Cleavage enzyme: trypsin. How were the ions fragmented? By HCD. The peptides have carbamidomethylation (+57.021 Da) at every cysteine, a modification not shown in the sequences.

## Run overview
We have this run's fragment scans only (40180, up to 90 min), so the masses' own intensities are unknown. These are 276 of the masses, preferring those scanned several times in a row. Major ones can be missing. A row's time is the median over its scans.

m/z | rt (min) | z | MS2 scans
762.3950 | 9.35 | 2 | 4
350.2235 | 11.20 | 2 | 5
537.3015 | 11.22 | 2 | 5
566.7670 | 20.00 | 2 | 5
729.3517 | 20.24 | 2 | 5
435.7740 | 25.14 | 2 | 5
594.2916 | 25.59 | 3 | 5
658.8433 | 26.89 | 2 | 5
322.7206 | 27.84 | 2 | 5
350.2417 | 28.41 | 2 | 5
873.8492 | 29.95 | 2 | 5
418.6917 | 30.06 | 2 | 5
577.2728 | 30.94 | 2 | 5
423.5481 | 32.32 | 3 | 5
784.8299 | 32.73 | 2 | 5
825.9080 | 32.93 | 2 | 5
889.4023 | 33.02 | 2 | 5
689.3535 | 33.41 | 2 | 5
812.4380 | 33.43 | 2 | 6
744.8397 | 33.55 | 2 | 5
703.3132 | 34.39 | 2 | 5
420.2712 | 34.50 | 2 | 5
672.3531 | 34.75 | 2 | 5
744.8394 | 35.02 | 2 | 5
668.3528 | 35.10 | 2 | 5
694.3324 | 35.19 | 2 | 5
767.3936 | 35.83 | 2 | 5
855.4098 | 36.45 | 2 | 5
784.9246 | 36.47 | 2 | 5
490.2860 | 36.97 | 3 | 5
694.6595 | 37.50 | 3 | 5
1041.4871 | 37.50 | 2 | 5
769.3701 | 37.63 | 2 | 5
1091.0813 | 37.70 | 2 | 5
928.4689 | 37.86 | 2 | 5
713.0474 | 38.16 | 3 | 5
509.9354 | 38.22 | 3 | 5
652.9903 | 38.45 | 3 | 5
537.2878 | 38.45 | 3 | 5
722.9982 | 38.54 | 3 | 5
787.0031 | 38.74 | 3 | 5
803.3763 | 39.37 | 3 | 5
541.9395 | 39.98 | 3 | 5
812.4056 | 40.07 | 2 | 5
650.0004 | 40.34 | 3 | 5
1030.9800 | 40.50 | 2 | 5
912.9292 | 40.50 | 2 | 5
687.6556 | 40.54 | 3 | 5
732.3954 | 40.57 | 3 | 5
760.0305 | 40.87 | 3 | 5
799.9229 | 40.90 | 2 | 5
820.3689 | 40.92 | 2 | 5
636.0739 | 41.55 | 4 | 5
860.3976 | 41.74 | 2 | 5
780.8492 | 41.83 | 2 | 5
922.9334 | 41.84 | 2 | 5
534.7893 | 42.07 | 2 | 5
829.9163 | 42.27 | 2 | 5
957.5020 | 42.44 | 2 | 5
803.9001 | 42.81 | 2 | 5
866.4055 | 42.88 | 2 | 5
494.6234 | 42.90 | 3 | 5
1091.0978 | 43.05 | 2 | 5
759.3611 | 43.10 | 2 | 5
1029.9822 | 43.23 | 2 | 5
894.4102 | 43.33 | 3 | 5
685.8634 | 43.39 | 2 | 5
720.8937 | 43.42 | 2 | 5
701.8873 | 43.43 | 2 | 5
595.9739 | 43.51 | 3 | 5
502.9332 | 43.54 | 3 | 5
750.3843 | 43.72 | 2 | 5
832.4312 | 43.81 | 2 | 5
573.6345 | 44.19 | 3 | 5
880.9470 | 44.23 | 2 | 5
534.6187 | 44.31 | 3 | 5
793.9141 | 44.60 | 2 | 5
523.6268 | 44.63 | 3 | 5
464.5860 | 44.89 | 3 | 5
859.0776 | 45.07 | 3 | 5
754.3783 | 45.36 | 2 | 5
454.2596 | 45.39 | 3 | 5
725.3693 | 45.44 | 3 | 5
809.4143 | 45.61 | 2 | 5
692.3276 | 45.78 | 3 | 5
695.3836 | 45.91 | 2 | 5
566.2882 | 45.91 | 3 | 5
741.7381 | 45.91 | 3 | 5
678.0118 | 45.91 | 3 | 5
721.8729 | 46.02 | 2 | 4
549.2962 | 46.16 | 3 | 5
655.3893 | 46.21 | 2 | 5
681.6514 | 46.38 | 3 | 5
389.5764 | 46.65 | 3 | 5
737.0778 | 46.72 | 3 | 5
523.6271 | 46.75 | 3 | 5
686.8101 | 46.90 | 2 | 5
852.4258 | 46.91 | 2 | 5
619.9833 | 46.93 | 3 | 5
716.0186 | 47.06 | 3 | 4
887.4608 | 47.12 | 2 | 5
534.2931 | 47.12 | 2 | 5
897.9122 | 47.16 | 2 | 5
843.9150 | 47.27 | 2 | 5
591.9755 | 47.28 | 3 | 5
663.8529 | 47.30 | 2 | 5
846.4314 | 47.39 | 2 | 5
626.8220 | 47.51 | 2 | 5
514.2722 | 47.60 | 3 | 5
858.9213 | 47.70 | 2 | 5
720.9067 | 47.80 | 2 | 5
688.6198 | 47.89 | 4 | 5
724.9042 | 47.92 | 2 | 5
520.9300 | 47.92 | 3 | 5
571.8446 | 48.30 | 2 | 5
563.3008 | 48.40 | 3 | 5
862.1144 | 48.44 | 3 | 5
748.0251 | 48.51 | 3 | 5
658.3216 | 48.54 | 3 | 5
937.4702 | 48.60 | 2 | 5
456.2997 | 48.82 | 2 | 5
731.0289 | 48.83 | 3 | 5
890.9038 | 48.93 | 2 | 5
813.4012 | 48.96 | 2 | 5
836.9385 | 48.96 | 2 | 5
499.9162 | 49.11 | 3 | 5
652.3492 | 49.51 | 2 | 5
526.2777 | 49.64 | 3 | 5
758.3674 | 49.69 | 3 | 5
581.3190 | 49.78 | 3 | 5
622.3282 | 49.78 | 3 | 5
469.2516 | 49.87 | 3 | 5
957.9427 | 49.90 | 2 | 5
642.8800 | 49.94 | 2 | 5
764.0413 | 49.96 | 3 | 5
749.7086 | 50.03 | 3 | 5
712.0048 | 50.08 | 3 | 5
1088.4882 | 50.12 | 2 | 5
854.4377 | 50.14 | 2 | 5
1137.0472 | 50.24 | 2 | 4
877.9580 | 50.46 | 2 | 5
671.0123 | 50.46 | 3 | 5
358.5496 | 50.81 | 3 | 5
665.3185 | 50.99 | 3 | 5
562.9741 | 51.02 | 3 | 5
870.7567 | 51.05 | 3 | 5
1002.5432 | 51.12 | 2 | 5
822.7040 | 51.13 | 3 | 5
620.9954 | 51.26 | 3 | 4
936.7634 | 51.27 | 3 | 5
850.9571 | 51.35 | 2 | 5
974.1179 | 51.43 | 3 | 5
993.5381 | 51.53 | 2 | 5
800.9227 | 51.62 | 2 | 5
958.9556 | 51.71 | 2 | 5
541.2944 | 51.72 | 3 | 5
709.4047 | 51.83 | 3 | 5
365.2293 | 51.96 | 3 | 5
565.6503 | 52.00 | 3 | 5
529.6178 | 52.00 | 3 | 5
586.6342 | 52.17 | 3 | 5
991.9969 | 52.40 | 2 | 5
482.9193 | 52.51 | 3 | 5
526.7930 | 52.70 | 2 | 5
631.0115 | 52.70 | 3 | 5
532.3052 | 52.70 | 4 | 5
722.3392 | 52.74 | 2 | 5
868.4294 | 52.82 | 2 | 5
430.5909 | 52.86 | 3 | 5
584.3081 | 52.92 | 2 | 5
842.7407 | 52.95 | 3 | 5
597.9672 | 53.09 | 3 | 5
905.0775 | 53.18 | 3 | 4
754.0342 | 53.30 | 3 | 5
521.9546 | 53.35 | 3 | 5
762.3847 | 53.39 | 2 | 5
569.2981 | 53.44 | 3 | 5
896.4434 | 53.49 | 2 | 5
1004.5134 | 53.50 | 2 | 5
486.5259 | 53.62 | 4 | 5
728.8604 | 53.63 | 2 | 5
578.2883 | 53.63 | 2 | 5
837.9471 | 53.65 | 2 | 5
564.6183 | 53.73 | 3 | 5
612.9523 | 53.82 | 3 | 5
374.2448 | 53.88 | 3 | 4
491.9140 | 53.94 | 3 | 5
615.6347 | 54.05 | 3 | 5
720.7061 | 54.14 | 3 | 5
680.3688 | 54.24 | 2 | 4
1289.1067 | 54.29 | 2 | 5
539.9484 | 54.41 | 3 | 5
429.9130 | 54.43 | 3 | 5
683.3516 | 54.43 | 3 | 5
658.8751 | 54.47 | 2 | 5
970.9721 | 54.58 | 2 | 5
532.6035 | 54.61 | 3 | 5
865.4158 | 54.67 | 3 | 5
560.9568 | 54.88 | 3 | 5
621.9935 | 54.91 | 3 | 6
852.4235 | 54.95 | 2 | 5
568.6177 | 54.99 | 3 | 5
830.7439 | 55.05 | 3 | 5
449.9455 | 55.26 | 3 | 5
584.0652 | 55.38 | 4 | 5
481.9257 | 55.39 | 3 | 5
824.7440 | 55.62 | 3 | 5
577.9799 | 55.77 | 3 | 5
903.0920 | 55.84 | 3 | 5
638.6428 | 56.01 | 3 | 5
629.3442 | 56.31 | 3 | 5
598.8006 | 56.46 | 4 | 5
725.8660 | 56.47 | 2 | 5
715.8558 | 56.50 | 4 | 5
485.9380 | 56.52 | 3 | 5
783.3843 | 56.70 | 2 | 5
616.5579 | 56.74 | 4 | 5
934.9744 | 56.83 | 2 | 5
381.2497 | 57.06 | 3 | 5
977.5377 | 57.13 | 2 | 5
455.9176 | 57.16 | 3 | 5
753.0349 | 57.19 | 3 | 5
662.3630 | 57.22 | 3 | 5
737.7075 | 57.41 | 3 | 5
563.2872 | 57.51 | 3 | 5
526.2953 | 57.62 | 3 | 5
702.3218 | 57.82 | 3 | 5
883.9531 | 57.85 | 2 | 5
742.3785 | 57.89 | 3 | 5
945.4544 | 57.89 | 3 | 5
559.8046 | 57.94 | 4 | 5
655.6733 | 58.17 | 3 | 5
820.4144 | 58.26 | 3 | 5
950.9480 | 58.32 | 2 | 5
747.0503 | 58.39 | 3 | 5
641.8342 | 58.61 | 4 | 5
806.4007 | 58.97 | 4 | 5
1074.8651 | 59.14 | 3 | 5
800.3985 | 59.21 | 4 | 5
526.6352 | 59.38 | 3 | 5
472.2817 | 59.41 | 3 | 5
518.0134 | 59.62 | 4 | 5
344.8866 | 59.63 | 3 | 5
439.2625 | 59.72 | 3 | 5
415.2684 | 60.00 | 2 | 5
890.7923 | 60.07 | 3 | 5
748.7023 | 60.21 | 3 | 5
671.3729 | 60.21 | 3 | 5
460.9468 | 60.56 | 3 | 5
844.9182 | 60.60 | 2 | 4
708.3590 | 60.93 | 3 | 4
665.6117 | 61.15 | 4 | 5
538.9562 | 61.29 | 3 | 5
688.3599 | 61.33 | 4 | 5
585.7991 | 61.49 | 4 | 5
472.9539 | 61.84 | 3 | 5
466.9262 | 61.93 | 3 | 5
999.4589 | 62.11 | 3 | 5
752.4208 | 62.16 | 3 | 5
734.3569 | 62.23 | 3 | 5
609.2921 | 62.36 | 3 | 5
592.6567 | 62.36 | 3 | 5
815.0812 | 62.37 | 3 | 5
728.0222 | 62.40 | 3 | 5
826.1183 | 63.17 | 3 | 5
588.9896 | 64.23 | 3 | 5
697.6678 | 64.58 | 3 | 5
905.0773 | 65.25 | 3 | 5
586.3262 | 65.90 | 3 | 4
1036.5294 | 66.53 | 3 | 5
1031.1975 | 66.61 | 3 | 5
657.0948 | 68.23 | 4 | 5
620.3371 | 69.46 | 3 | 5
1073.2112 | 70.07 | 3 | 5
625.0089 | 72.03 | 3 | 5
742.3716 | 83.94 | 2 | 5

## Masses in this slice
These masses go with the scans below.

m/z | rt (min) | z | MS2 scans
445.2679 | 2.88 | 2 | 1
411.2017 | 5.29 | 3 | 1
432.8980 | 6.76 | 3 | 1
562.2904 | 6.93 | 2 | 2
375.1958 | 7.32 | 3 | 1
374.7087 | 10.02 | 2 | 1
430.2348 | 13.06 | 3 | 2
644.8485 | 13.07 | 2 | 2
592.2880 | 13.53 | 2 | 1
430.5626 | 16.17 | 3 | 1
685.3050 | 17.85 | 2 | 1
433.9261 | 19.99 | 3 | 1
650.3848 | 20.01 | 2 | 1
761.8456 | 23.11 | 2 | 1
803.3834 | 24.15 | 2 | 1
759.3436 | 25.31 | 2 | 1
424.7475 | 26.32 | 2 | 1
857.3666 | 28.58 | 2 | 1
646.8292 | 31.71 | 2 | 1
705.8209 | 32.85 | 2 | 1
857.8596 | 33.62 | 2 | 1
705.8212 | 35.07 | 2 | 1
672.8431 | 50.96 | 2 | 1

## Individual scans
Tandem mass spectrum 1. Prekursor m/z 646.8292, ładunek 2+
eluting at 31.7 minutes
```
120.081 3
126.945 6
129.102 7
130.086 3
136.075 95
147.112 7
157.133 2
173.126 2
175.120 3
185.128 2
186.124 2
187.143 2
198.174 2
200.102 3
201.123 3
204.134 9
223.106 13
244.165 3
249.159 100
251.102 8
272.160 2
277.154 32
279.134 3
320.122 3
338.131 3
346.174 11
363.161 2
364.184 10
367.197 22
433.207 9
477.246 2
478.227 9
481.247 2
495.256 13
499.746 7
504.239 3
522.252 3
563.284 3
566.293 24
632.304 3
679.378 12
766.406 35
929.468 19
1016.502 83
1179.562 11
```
Proposed sequence: LYSYSLAQYGK
Match probability: 0.99
Not ruled out: none found
Interpreted peaks:
129.102	y1-H2O
130.086	y1-NH3
136.075	imm Y
147.112	y1
157.133	int LA-CO
173.126	int SL-CO
185.128	int LA
186.124	y2-H2O
200.102	int AQ
201.123	int SL
204.134	y2
223.106	int YS-CO
249.159	a2
251.102	int YS
272.160	int SLA
277.154	b2
320.122	int SYS-H2O
338.131	int SYS
346.174	b3-H2O
364.184	b3
367.197	y3
477.246	y4-H2O
478.227	y4-NH3
495.256	y4
499.746	y9-H2O(2+)
566.293	y5
679.378	y6
766.406	y7
929.468	y8
1016.502	y9
1179.562	y10

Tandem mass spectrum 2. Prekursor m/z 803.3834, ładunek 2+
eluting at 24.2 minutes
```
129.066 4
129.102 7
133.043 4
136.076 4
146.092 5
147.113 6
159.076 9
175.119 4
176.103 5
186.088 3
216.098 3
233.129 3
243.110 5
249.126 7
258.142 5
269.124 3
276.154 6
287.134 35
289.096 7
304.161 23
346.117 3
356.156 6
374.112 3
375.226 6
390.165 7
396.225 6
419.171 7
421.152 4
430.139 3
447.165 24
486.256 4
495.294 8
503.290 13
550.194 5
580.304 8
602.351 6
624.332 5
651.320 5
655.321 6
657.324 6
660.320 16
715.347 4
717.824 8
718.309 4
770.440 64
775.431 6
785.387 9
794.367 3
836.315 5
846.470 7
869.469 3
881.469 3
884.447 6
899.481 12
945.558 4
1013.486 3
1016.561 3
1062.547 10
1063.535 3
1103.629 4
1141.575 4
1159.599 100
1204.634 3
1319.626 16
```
Proposed sequence: TGQCPYEPAVQVEK
Match probability: 0.99
Not ruled out: none found
Interpreted peaks:
129.102	y1-H2O
133.043	imm C(cam)
136.076	imm Y
147.113	y1
159.076	b2
186.088	int GQ
258.142	y2-H2O
269.124	b3-H2O
276.154	y2
287.134	b3
289.096	int QC
346.117	int GQC
375.226	y3
390.165	int PYE
396.225	int PAVQ
419.171	a4
421.152	int CPY
430.139	b4-NH3
447.165	b4
486.256	y4-NH3
495.294	int PAVQV
550.194	int CPYE
580.304	y10(2+)
602.351	y5
624.332	int PAVQVE
651.320	y11-H2O(2+)
657.324	int PYEPAV
660.320	y11(2+)
715.347	y12-H2O(2+)
770.440	y7
794.367	parent-H2O(2+)
836.315	b7
881.469	y8-H2O
899.481	y8
1062.547	y9
1141.575	y10-H2O
1159.599	y10
1319.626	y11

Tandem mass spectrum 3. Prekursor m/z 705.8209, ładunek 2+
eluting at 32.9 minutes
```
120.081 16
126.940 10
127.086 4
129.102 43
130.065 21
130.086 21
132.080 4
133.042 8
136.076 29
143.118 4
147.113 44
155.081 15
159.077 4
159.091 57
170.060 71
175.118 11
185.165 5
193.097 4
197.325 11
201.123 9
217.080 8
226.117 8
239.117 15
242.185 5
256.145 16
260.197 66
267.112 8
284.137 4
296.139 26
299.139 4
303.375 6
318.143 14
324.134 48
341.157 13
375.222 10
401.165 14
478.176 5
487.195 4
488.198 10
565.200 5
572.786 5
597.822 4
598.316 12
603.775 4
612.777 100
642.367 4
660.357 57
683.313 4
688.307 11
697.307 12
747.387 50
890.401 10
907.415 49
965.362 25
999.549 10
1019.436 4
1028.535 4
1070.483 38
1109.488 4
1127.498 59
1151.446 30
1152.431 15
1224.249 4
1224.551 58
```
Proposed sequence: WPGYCSPSTDLK
Match probability: 0.99
Not ruled out: none found
Interpreted peaks:
127.086	int PG-CO
129.102	y1-H2O
130.086	y1-NH3
133.042	imm C(cam)
136.076	imm Y
147.113	y1
155.081	int PG
159.091	imm W
217.080	int TD
242.185	y2-H2O
256.145	a2
260.197	y2
284.137	b2
318.143	int PGY
341.157	b3
375.222	y3
401.165	int PSTD
478.176	int PGYC
603.775	y11-H2O(2+)
612.777	y11(2+)
660.357	y6
697.307	parent-NH3(2+)
747.387	y7
890.401	y8-NH3
907.415	y8
1070.483	y9
1109.488	y10-H2O
1127.498	y10
1151.446	b10
1224.551	y11

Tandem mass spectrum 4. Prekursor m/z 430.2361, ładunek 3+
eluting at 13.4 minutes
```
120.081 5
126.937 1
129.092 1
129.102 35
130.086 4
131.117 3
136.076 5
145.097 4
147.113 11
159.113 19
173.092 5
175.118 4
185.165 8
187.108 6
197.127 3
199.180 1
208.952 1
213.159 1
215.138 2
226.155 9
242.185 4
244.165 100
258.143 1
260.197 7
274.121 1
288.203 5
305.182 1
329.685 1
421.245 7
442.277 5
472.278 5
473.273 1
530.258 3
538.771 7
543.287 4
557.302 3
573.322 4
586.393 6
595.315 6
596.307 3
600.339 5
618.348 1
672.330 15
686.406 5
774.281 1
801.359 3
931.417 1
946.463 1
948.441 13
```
Proposed sequence: VLKFEENGQPK
Match probability: 0.99
Not ruled out: none found
Interpreted peaks:
120.081	imm F
129.102	y1-H2O
130.086	y1-NH3
147.113	y1
185.165	a2
213.159	b2
226.155	y2-H2O
242.185	int LK
244.165	y2
530.258	y9-NH3(2+)
538.771	y9(2+)
543.287	y5
595.315	y10(2+)
600.339	b5-NH3
672.330	y6
931.417	y8-NH3
948.441	y8

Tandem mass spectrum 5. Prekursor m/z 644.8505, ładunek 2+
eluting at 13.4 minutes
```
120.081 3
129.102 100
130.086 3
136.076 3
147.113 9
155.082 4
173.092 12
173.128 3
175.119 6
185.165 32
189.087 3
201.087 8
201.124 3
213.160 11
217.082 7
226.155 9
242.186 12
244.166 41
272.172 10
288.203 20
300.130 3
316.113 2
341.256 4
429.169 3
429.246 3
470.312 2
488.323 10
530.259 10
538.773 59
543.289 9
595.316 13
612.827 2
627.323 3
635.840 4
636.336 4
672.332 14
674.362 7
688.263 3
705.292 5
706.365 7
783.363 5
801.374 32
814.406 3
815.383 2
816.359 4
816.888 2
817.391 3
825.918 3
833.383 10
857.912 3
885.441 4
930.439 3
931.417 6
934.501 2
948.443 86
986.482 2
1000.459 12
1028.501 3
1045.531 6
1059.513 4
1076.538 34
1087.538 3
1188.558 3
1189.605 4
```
The same neutral mass as scan 4, in a different charge state and at about the same time. The peaks in common include that scan's b2, y1, y2, y5, y6, y8, y9(2+) and y10(2+).
Proposed sequence: VLKFEENGQPK
Match probability: 0.99
Not ruled out: none found
Interpreted peaks:
120.081	imm F
129.102	y1-H2O
130.086	y1-NH3
147.113	y1
185.165	a2
213.160	b2
226.155	y2-H2O
242.186	int LK
244.166	y2
300.130	int NGQ
341.256	b3
429.246	y4
470.312	b4-H2O
488.323	b4
530.259	y9-NH3(2+)
538.773	y9(2+)
543.289	y5
595.316	y10(2+)
635.840	parent-H2O(2+)
636.336	parent-NH3(2+)
672.332	y6
783.363	y7-H2O
801.374	y7
930.439	y8-H2O
931.417	y8-NH3
948.443	y8
1028.501	b9-NH3
1045.531	b9
1059.513	y9-NH3
1076.538	y9

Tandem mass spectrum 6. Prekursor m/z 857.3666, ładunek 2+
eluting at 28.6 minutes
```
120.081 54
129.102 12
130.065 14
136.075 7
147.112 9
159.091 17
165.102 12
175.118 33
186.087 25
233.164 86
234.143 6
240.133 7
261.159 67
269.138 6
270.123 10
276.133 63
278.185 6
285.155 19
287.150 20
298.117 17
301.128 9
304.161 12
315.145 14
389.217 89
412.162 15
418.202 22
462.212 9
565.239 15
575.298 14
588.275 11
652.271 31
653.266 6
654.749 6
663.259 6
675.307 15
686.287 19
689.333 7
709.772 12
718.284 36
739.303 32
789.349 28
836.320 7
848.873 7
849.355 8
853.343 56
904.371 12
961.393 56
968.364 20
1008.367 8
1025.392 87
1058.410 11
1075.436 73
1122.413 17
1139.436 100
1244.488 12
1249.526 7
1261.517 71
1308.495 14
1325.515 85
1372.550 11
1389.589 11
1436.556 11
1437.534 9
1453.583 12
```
Proposed sequence: IFQWNGDNSSM[Oxidation]NER
Match probability: 0.99
Not ruled out: none found
Interpreted peaks:
120.081	imm F
159.091	imm W
175.118	y1
233.164	a2
261.159	b2
276.133	int FQ
287.150	int QW-CO
301.128	int WN
304.161	y2
315.145	int QW
389.217	b3
418.202	y3
462.212	int FQW
565.239	y4
575.298	b4
588.275	y5-CH4SO
652.271	y5
654.749	y11-NH3(2+)
663.259	y11(2+)
675.307	y6-CH4SO
689.333	b5
718.284	y12-H2O(2+)
739.303	y6
789.349	y7-CH4SO
836.320	y7-NH3
853.343	y7
904.371	y8-CH4SO
961.393	y9-CH4SO
968.364	y8
1008.367	y9-NH3
1025.392	y9
1075.436	y10-CH4SO
1122.413	y10-NH3
1139.436	y10
1261.517	y11-CH4SO
1308.495	y11-NH3
1325.515	y11
1436.556	y12-NH3
1453.583	y12

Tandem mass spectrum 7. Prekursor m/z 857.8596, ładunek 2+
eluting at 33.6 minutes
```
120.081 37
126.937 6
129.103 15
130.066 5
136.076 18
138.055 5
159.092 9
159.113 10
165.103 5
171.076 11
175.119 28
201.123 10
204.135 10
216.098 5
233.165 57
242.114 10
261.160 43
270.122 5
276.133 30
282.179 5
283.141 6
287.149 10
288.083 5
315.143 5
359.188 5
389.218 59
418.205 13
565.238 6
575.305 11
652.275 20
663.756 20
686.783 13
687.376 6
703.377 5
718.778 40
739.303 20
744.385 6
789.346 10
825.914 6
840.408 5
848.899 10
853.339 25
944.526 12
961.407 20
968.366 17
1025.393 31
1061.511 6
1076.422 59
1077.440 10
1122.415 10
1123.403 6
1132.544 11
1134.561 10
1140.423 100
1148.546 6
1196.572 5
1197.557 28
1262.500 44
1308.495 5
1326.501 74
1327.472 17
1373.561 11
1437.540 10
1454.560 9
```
Compared with scan 6, this peptide measures about 0.99 Da heavier. Recurring here: that scan's y1, y3, y4, y5, y6, y7, y8 and y9. Shifted by that mass, divided by the ion's charge: that scan's y10 to 1140.423, y11 to 1326.501, y11(2+) to 663.756, y12 to 1454.560.
Proposed sequence: IFQWN[Deamidated]GDNSSM[Oxidation]NER
Match probability: 0.99
Not ruled out: none found
Interpreted peaks:
120.081	imm F
159.092	imm W
175.119	y1
233.165	a2
261.160	b2
276.133	int FQ
287.149	int QW-CO
288.083	int N[Deamidated]GD
315.143	int QW
389.218	b3
418.205	y3
565.238	y4
575.305	b4
652.275	y5
663.756	y11(2+)
718.778	y12-H2O(2+)
739.303	y6
789.346	y7-CH4SO
853.339	y7
968.366	y8
1025.393	y9
1076.422	y10-CH4SO
1122.415	y10-H2O
1123.403	y10-NH3
1140.423	y10
1262.500	y11-CH4SO
1308.495	y11-H2O
1326.501	y11
1437.540	y12-NH3
1454.560	y12

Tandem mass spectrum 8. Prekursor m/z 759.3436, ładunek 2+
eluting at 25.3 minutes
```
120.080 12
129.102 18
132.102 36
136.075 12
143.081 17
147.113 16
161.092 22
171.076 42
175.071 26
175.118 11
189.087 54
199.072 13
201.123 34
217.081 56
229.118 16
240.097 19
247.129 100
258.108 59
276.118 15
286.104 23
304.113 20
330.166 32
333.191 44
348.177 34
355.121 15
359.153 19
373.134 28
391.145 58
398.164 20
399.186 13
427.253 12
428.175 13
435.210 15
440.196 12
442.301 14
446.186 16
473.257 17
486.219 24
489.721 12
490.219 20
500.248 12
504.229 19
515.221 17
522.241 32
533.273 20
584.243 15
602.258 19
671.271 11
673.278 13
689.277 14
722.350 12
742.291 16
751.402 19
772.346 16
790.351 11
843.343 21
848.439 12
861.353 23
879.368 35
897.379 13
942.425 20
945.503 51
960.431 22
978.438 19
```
Proposed sequence: STSTSSSSATVSSTDL
Match probability: 0.99
Not ruled out: none found
Interpreted peaks:
132.102	y1
161.092	a2
171.076	b2-H2O
189.087	b2
229.118	y2-H2O
247.129	y2
258.108	b3-H2O
276.118	b3
286.104	int STD-H2O
304.113	int STD
330.166	y3-H2O
348.177	y3
359.153	b4-H2O
391.145	int SSTD
435.210	y4
446.186	b5-H2O
504.229	y5-H2O
522.241	y5
722.350	y7
879.368	b10-H2O
897.379	b10
978.438	b11-H2O

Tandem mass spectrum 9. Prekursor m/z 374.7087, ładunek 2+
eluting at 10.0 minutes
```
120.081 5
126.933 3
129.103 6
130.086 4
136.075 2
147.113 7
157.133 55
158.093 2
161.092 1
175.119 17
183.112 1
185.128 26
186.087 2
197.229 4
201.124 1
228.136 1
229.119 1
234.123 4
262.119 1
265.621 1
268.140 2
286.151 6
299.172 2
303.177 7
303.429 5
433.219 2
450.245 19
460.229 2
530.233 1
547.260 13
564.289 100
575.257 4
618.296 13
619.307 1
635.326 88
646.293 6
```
Proposed sequence: LANGAFR
Match probability: 0.65
Not ruled out: anything else (0.35)
Interpreted peaks:
120.081	imm F
157.133	a2
158.093	y1-NH3
175.119	y1
185.128	b2
186.087	int AN
299.172	b3
433.219	y4-NH3
450.245	y4
547.260	y5-NH3
564.289	y5
618.296	y6-NH3
635.326	y6

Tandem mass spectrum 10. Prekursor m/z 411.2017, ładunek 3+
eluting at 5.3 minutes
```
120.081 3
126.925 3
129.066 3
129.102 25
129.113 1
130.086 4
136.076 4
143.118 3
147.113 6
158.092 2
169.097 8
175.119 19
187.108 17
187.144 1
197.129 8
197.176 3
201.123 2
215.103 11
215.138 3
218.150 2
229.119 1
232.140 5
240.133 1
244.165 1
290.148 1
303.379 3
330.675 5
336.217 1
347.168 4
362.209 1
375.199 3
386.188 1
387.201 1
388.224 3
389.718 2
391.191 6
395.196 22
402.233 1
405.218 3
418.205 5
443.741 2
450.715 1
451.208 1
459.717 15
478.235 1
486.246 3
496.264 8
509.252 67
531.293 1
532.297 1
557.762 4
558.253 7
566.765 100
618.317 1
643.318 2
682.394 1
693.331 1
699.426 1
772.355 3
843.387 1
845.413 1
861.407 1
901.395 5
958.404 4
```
Proposed sequence: VDVEEREAER
Match probability: 0.98
Not ruled out: none found
Interpreted peaks:
129.113	imm R
158.092	y1-NH3
175.119	y1
187.108	a2
201.123	int VE-CO
215.103	b2
229.119	int VE
330.675	y5(2+)
375.199	y3
386.188	y6-H2O(2+)
395.196	y6(2+)
450.715	y7-H2O(2+)
451.208	y7-NH3(2+)
459.717	y7(2+)
509.252	y8(2+)
557.762	y9-H2O(2+)
558.253	y9-NH3(2+)
566.765	y9(2+)
643.318	y5-NH3
772.355	y6-NH3
901.395	y7-NH3

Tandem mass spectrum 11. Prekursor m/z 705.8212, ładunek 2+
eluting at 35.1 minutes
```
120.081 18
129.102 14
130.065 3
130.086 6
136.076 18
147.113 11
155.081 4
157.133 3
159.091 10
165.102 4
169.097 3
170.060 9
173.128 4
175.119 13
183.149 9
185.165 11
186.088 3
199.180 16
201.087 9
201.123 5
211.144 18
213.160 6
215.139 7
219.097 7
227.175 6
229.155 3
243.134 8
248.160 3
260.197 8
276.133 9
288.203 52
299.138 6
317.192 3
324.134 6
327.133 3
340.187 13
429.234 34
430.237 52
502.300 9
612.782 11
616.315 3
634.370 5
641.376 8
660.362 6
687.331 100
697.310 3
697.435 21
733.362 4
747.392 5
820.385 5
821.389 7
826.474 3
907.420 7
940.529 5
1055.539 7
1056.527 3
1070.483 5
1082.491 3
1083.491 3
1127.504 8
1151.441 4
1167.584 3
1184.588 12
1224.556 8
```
The same precursor as scan 3, but 2 min later. Shared peaks include scan 3's y2, y6, y7, y8, y9, y10, y11 and y11(2+).
Proposed sequence: WPGYCSPSTDLK
Match probability: 0.99
Not ruled out: none found
Interpreted peaks:
129.102	y1-H2O
130.086	y1-NH3
136.076	imm Y
147.113	y1
159.091	imm W
260.197	y2
612.782	y11(2+)
660.362	y6
697.310	parent-NH3(2+)
747.392	y7
907.420	y8
1070.483	y9
1127.504	y10
1151.441	b10
1224.556	y11
Further peaks fit a co-eluting peptide: LIEDNEPALVAAR (2+, m/z 705.89): y1 175.119, b2 227.175, y3 317.192, y7 697.435, y8 826.474, y11 1184.588

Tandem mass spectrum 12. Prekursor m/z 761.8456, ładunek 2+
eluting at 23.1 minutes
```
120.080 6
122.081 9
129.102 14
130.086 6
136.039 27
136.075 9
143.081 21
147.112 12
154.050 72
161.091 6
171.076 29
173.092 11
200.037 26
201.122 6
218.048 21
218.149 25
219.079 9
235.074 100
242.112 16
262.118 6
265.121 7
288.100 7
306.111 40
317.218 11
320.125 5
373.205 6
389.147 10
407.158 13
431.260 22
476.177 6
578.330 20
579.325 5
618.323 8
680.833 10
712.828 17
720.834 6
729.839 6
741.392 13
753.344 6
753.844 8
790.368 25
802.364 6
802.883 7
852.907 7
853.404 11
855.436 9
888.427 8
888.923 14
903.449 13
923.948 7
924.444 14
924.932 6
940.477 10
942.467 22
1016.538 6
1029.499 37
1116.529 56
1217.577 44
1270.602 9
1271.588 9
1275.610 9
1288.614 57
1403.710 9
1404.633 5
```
Proposed sequence: SM[Oxidation]ATSSSNYFNVAK
Match probability: 0.99
Not ruled out: none found
Interpreted peaks:
120.080	imm F
129.102	y1-H2O
130.086	y1-NH3
136.075	imm Y
147.112	y1
171.076	b2-CH4SO
173.092	int AT
201.122	y2-NH3
218.149	y2
219.079	int M[Oxidation]A
235.074	b2
242.112	b3-CH4SO
262.118	int FN
288.100	b3-H2O
306.111	b3
317.218	y3
320.125	int M[Oxidation]AT
389.147	b4-H2O
407.158	b4
431.260	y4
476.177	b5-H2O
578.330	y5
741.392	y6
855.436	y7
942.467	y8
1029.499	y9
1116.529	y10
1217.577	y11
1270.602	y12-H2O
1271.588	y12-NH3
1288.614	y12
Further peaks fit a co-eluting peptide: TSTM[Oxidation]AATAQEGSDLLGDEERGK (3+, m/z 761.68): y5 618.323, y7 790.368, y8 903.449, y9 1016.538, y12 1275.610

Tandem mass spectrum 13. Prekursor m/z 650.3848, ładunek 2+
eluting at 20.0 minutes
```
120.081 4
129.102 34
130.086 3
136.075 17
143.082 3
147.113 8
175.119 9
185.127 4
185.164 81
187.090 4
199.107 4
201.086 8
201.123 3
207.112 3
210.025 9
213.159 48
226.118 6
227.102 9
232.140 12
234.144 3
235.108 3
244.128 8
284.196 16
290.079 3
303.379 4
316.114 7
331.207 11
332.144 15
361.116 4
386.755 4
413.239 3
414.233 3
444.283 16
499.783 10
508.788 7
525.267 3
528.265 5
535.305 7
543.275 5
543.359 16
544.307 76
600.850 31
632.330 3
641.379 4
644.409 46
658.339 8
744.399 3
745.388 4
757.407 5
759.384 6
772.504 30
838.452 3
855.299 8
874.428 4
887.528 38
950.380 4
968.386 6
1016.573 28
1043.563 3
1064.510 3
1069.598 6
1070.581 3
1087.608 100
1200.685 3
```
Proposed sequence: VIAEDKTVIVGR
Match probability: 0.99
Not ruled out: none found
Interpreted peaks:
175.119	y1
185.127	int IA
185.164	a2
201.086	int AE
201.123	int TV
213.159	b2
232.140	y2
244.128	int DK
284.196	b3
316.114	int AED
331.207	y3
386.755	y7(2+)
413.239	b4
499.783	y9-H2O(2+)
508.788	y9(2+)
528.265	b5
535.305	y10-H2O(2+)
543.359	y5
544.307	y10(2+)
600.850	y11(2+)
641.379	parent-H2O(2+)
644.409	y6
757.407	b7
772.504	y7
887.528	y8
1016.573	y9
1069.598	y10-H2O
1070.581	y10-NH3
1087.608	y10
1200.685	y11

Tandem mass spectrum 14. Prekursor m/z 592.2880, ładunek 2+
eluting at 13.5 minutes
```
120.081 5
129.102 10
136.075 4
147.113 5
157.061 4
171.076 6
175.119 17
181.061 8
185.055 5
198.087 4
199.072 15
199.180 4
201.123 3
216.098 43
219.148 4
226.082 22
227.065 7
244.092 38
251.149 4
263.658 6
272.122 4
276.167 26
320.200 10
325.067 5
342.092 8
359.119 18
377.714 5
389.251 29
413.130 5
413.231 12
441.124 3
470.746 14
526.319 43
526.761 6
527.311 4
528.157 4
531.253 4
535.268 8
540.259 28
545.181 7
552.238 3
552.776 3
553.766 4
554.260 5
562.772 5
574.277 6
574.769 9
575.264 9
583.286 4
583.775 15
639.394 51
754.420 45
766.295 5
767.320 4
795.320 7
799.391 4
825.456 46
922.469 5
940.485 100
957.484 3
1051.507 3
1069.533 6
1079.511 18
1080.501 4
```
Proposed sequence: NEDADLHITR
Match probability: 0.99
Not ruled out: none found
Interpreted peaks:
175.119	y1
216.098	a2
226.082	b2-H2O
227.065	b2-NH3
244.092	b2
251.149	int LH
276.167	y2
320.200	y5(2+)
342.092	b3-NH3
359.119	b3
377.714	y6(2+)
389.251	y3
413.130	b4-NH3
413.231	y7(2+)
470.746	y8(2+)
528.157	b5-NH3
535.268	y9(2+)
545.181	b5
583.286	parent-H2O(2+)
583.775	parent-NH3(2+)
639.394	y5
754.420	y6
795.320	b7
825.456	y7
922.469	y8-H2O
940.485	y8
1051.507	y9-H2O
1069.533	y9

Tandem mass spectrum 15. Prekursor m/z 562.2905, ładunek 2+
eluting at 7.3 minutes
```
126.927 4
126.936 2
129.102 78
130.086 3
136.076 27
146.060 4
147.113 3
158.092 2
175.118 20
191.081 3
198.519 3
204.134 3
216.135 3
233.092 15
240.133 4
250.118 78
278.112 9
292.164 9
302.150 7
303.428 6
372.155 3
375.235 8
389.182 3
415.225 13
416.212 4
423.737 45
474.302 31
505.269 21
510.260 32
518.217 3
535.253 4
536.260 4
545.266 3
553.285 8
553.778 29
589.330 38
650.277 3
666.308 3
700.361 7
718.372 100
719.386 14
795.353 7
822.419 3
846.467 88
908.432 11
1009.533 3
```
Proposed sequence: NYKEDVTVR
Match probability: 0.99
Not ruled out: none found
Interpreted peaks:
136.076	imm Y
158.092	y1-NH3
175.118	y1
250.118	a2
278.112	b2
292.164	int YK
375.235	y3
389.182	b3-NH3
415.225	y7-NH3(2+)
423.737	y7(2+)
474.302	y4
505.269	y8(2+)
535.253	b4
553.285	parent-H2O(2+)
553.778	parent-NH3(2+)
589.330	y5
650.277	b5
700.361	y6-H2O
718.372	y6
846.467	y7
1009.533	y8

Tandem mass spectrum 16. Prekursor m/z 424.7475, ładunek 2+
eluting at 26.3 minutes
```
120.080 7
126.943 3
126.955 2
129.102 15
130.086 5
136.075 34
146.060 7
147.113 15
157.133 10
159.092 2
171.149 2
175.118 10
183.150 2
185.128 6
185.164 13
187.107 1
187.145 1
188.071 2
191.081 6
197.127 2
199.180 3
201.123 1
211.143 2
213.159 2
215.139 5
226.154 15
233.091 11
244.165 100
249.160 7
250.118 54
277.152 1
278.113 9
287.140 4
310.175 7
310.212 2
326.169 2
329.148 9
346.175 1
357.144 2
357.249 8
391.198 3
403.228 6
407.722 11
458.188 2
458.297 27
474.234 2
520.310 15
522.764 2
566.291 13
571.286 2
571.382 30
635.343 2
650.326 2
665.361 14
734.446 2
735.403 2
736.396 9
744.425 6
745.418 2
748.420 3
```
Proposed sequence: NYITIPK
Match probability: 0.95
Not ruled out: none found
Interpreted peaks:
129.102	y1-H2O
130.086	y1-NH3
136.075	imm Y
147.113	y1
183.150	int IP-CO
187.145	int IT-CO
197.127	int IT-H2O
211.143	int IP
215.139	int IT
226.154	y2-H2O
244.165	y2
249.160	int YI-CO
250.118	a2
277.152	int YI
278.113	b2
357.249	y3
391.198	b3
458.297	y4
474.234	b4-H2O
571.382	y5
734.446	y6

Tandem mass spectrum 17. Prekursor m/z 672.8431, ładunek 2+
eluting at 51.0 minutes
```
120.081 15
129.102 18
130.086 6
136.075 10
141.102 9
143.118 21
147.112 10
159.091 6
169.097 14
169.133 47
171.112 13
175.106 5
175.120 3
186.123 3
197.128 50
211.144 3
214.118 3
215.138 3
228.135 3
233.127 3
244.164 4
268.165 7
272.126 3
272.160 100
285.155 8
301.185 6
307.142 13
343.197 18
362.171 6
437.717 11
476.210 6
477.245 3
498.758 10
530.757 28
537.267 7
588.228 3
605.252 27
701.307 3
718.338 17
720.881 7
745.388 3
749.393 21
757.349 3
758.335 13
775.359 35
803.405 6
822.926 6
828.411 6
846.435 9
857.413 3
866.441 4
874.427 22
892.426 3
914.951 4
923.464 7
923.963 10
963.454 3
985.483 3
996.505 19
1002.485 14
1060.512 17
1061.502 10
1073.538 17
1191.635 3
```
Proposed sequence: AFEQELGVQAPVG
Match probability: 0.99
Not ruled out: none found
Interpreted peaks:
120.081	imm F
175.106	y2
268.165	int APV
272.160	y3
285.155	int GVQ
343.197	y4
476.210	b4
588.228	b5-NH3
605.252	b5
701.307	b6-NH3
718.338	b6
757.349	b7-H2O
758.335	b7-NH3
775.359	b7
846.435	a8
874.427	b8
1002.485	b9

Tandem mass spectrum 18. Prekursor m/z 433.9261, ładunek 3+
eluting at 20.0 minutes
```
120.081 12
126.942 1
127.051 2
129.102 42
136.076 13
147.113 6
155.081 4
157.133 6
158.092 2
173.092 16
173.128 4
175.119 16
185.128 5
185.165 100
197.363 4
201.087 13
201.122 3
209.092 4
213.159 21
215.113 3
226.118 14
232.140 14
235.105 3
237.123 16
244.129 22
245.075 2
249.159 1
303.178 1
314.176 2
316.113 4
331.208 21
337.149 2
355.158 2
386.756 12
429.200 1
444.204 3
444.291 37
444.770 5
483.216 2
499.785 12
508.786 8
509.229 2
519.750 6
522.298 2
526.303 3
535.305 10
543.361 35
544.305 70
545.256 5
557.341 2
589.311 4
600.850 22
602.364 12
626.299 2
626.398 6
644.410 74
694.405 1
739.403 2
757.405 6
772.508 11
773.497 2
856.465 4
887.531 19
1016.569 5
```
The same neutral mass as scan 13, at another charge and at about the same time. Shared peaks include scan 13's y6, y7, y7(2+), y8, y9, y9(2+), y10(2+) and y11(2+).
Proposed sequence: VIAEDKTVIVGR
Match probability: 0.99
Not ruled out: none found
Interpreted peaks:
157.133	int IA-CO
158.092	y1-NH3
173.092	int AE-CO
173.128	int TV-CO
175.119	y1
185.128	int IA
185.165	a2
201.087	int AE
201.122	int TV
213.159	b2
215.113	y2-NH3
232.140	y2
244.129	int DK
245.075	int ED
314.176	y3-NH3
316.113	int AED
331.208	y3
386.756	y7(2+)
429.200	int IAED
444.204	int AEDK
444.291	y4
499.785	y9-H2O(2+)
508.786	y9(2+)
526.303	b10-NH3(2+)
535.305	y10-H2O(2+)
543.361	y5
544.305	y10(2+)
600.850	y11(2+)
626.398	y6-H2O
644.410	y6
739.403	b7-H2O
757.405	b7
772.508	y7
856.465	b8
887.531	y8
1016.569	y9

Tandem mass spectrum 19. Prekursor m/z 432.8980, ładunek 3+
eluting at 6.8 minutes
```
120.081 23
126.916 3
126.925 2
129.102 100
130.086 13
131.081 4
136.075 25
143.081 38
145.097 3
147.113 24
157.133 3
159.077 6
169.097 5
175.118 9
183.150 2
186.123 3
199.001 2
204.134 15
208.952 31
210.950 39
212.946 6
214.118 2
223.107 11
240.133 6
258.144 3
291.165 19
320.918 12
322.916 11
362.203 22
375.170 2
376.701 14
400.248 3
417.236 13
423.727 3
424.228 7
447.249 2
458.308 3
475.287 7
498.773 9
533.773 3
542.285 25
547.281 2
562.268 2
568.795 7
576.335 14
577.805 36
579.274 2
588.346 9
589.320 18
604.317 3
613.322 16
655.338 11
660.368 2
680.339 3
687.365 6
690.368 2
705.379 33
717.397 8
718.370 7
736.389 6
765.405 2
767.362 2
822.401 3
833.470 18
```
Proposed sequence: AAASYKETIASGK
Match probability: 0.99
Not ruled out: none found
Interpreted peaks:
129.102	y1-H2O
130.086	y1-NH3
131.081	int AS-CO
136.075	imm Y
143.081	b2
147.113	y1
159.077	int AS
186.123	a3
204.134	y2
214.118	b3
240.133	int KE-H2O
258.144	int KE
291.165	y3
362.203	y4
417.236	y8(2+)
475.287	y5
498.773	y9(2+)
533.773	y10-NH3(2+)
542.285	y10(2+)
547.281	b11(2+)
568.795	y11-H2O(2+)
576.335	y6
577.805	y11(2+)
604.317	y12-H2O(2+)
613.322	y12(2+)
687.365	y7-H2O
705.379	y7
822.401	b8
833.470	y8

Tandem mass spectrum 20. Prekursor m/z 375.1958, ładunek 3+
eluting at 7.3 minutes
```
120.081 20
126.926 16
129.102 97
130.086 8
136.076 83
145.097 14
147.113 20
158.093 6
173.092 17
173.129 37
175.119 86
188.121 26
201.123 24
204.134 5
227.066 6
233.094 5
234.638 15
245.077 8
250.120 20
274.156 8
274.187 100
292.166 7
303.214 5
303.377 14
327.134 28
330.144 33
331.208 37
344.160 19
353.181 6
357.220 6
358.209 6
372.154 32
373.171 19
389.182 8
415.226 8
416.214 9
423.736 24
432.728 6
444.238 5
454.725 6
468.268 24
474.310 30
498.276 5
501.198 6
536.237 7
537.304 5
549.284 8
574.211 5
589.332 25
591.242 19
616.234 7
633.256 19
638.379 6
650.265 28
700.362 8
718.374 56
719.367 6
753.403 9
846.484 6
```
Same neutral mass as scan 15, in a different charge state and at about the same time. Shared peaks include that scan's y1, y4, y5, y6 and y7(2+).
Proposed sequence: NYKEDVTVR
Match probability: 0.99
Not ruled out: none found
Interpreted peaks:
136.076	imm Y
158.093	y1-NH3
173.129	int VT-CO
175.119	y1
188.121	y3(2+)
201.123	int VT
227.066	int ED-H2O
245.077	int ED
250.120	a2
274.187	y2
292.166	int YK
357.220	y3-H2O
358.209	y3-NH3
373.171	int KED
389.182	b3-NH3
415.226	y7-NH3(2+)
423.736	y7(2+)
474.310	y4
536.237	int YKED
589.332	y5
633.256	b5-NH3
700.362	y6-H2O
718.374	y6

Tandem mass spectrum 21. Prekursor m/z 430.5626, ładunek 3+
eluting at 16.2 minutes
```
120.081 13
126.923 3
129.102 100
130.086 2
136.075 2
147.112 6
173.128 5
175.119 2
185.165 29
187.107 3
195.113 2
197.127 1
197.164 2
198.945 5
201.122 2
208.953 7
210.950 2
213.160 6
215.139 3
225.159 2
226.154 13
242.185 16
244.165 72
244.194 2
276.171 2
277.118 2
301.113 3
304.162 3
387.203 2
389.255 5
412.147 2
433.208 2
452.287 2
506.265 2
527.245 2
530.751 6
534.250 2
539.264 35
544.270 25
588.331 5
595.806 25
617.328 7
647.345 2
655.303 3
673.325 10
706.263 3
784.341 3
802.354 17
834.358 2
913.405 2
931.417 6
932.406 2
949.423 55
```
Relative to scan 4, this peptide measures about 0.98 Da heavier. Shared peaks include that scan's b2, y1 and y2. Moved by the same mass, divided by the ion's charge: that scan's y5 to 544.270, y8 to 949.423, y9(2+) to 539.264, y10(2+) to 595.806.
Proposed sequence: VLKFEEN[Deamidated]GQPK
Match probability: 0.75
Not ruled out: VLKFEENGQ[Deamidated]PK (0.20)
Positional isomers that this scan does not fully resolve.
Interpreted peaks for the first candidate:
120.081	imm F
129.102	y1-H2O
130.086	y1-NH3
147.112	y1
185.165	a2
213.160	b2
226.154	y2-H2O
242.185	int LK
244.165	y2
276.171	int KF
277.118	int FE
301.113	int N[Deamidated]GQ
389.255	int LKF
527.245	y5-NH3
530.751	y9-NH3(2+)
539.264	y9(2+)
544.270	y5
595.806	y10(2+)
655.303	y6-H2O
784.341	y7-H2O
802.354	y7
931.417	y8-H2O
932.406	y8-NH3
949.423	y8

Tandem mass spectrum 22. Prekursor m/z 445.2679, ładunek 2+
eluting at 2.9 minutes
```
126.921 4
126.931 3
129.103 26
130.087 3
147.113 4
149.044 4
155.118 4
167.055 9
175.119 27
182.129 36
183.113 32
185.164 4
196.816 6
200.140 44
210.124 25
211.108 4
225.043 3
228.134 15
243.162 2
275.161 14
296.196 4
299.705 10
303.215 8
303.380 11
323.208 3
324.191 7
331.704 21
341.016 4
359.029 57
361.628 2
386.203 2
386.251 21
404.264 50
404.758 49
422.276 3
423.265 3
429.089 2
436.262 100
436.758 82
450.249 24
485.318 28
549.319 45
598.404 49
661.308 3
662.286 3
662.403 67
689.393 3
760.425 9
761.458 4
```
Proposed sequence: QVIVM[Oxidation]KR
Match probability: 0.99
Not ruled out: none found
Interpreted peaks:
175.119	y1
200.140	a2
210.124	b2-H2O
211.108	b2-NH3
228.134	b2
243.162	y4-CH4SO(2+)
275.161	y4(2+)
299.705	y5-CH4SO(2+)
303.215	y2
323.208	b3-H2O
324.191	b3-NH3
331.704	y5(2+)
386.251	y3-CH4SO
422.276	b4-H2O
423.265	b4-NH3
436.262	parent-H2O(2+)
436.758	parent-NH3(2+)
450.249	y3
485.318	y4-CH4SO
549.319	y4
598.404	y5-CH4SO
662.403	y5

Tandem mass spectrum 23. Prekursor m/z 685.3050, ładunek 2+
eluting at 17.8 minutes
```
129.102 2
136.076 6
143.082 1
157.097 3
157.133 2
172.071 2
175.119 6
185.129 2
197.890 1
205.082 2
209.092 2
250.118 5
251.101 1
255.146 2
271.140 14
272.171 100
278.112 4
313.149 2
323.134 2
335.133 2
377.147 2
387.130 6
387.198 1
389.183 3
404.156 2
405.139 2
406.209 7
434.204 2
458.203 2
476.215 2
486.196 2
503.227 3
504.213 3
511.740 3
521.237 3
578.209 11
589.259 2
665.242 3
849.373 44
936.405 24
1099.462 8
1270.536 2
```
Proposed sequence: VGNYSPYSDDPR
Match probability: 0.99
Not ruled out: none found
Interpreted peaks:
129.102	a2
136.076	imm Y
157.097	b2
172.071	int GN
175.119	y1
250.118	int NY-CO
251.101	int YS
255.146	y2-NH3
271.140	b3
272.171	y2
278.112	int NY
335.133	int GNY
387.198	y3
406.209	a4
434.204	b4
503.227	b5-H2O
504.213	b5-NH3
521.237	b5
578.209	int PYSDD
589.259	y5
849.373	y7
936.405	y8
1099.462	y9
1270.536	y11

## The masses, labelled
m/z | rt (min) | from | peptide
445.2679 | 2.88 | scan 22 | QVIVM[Oxidation]KR
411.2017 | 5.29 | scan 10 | VDVEEREAER
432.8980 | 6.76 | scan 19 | AAASYKETIASGK
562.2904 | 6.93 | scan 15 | NYKEDVTVR
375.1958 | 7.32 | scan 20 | NYKEDVTVR
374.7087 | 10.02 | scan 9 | LANGAFR (uncertain)
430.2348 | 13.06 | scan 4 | VLKFEENGQPK
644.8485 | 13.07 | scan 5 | VLKFEENGQPK
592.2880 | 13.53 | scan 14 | NEDADLHITR
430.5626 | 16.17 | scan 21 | VLKFEEN[Deamidated]GQPK (site uncertain)
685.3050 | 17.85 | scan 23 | VGNYSPYSDDPR
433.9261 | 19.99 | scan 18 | VIAEDKTVIVGR
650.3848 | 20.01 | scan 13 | VIAEDKTVIVGR
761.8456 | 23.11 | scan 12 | SM[Oxidation]ATSSSNYFNVAK
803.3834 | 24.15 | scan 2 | TGQCPYEPAVQVEK
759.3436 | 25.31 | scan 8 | STSTSSSSATVSSTDL
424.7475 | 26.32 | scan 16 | NYITIPK
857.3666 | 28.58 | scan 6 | IFQWNGDNSSM[Oxidation]NER
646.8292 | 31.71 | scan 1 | LYSYSLAQYGK
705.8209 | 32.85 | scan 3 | WPGYCSPSTDLK
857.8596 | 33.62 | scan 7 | IFQWN[Deamidated]GDNSSM[Oxidation]NER
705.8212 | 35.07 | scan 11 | WPGYCSPSTDLK
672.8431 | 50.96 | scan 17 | AFEQELGVQAPVG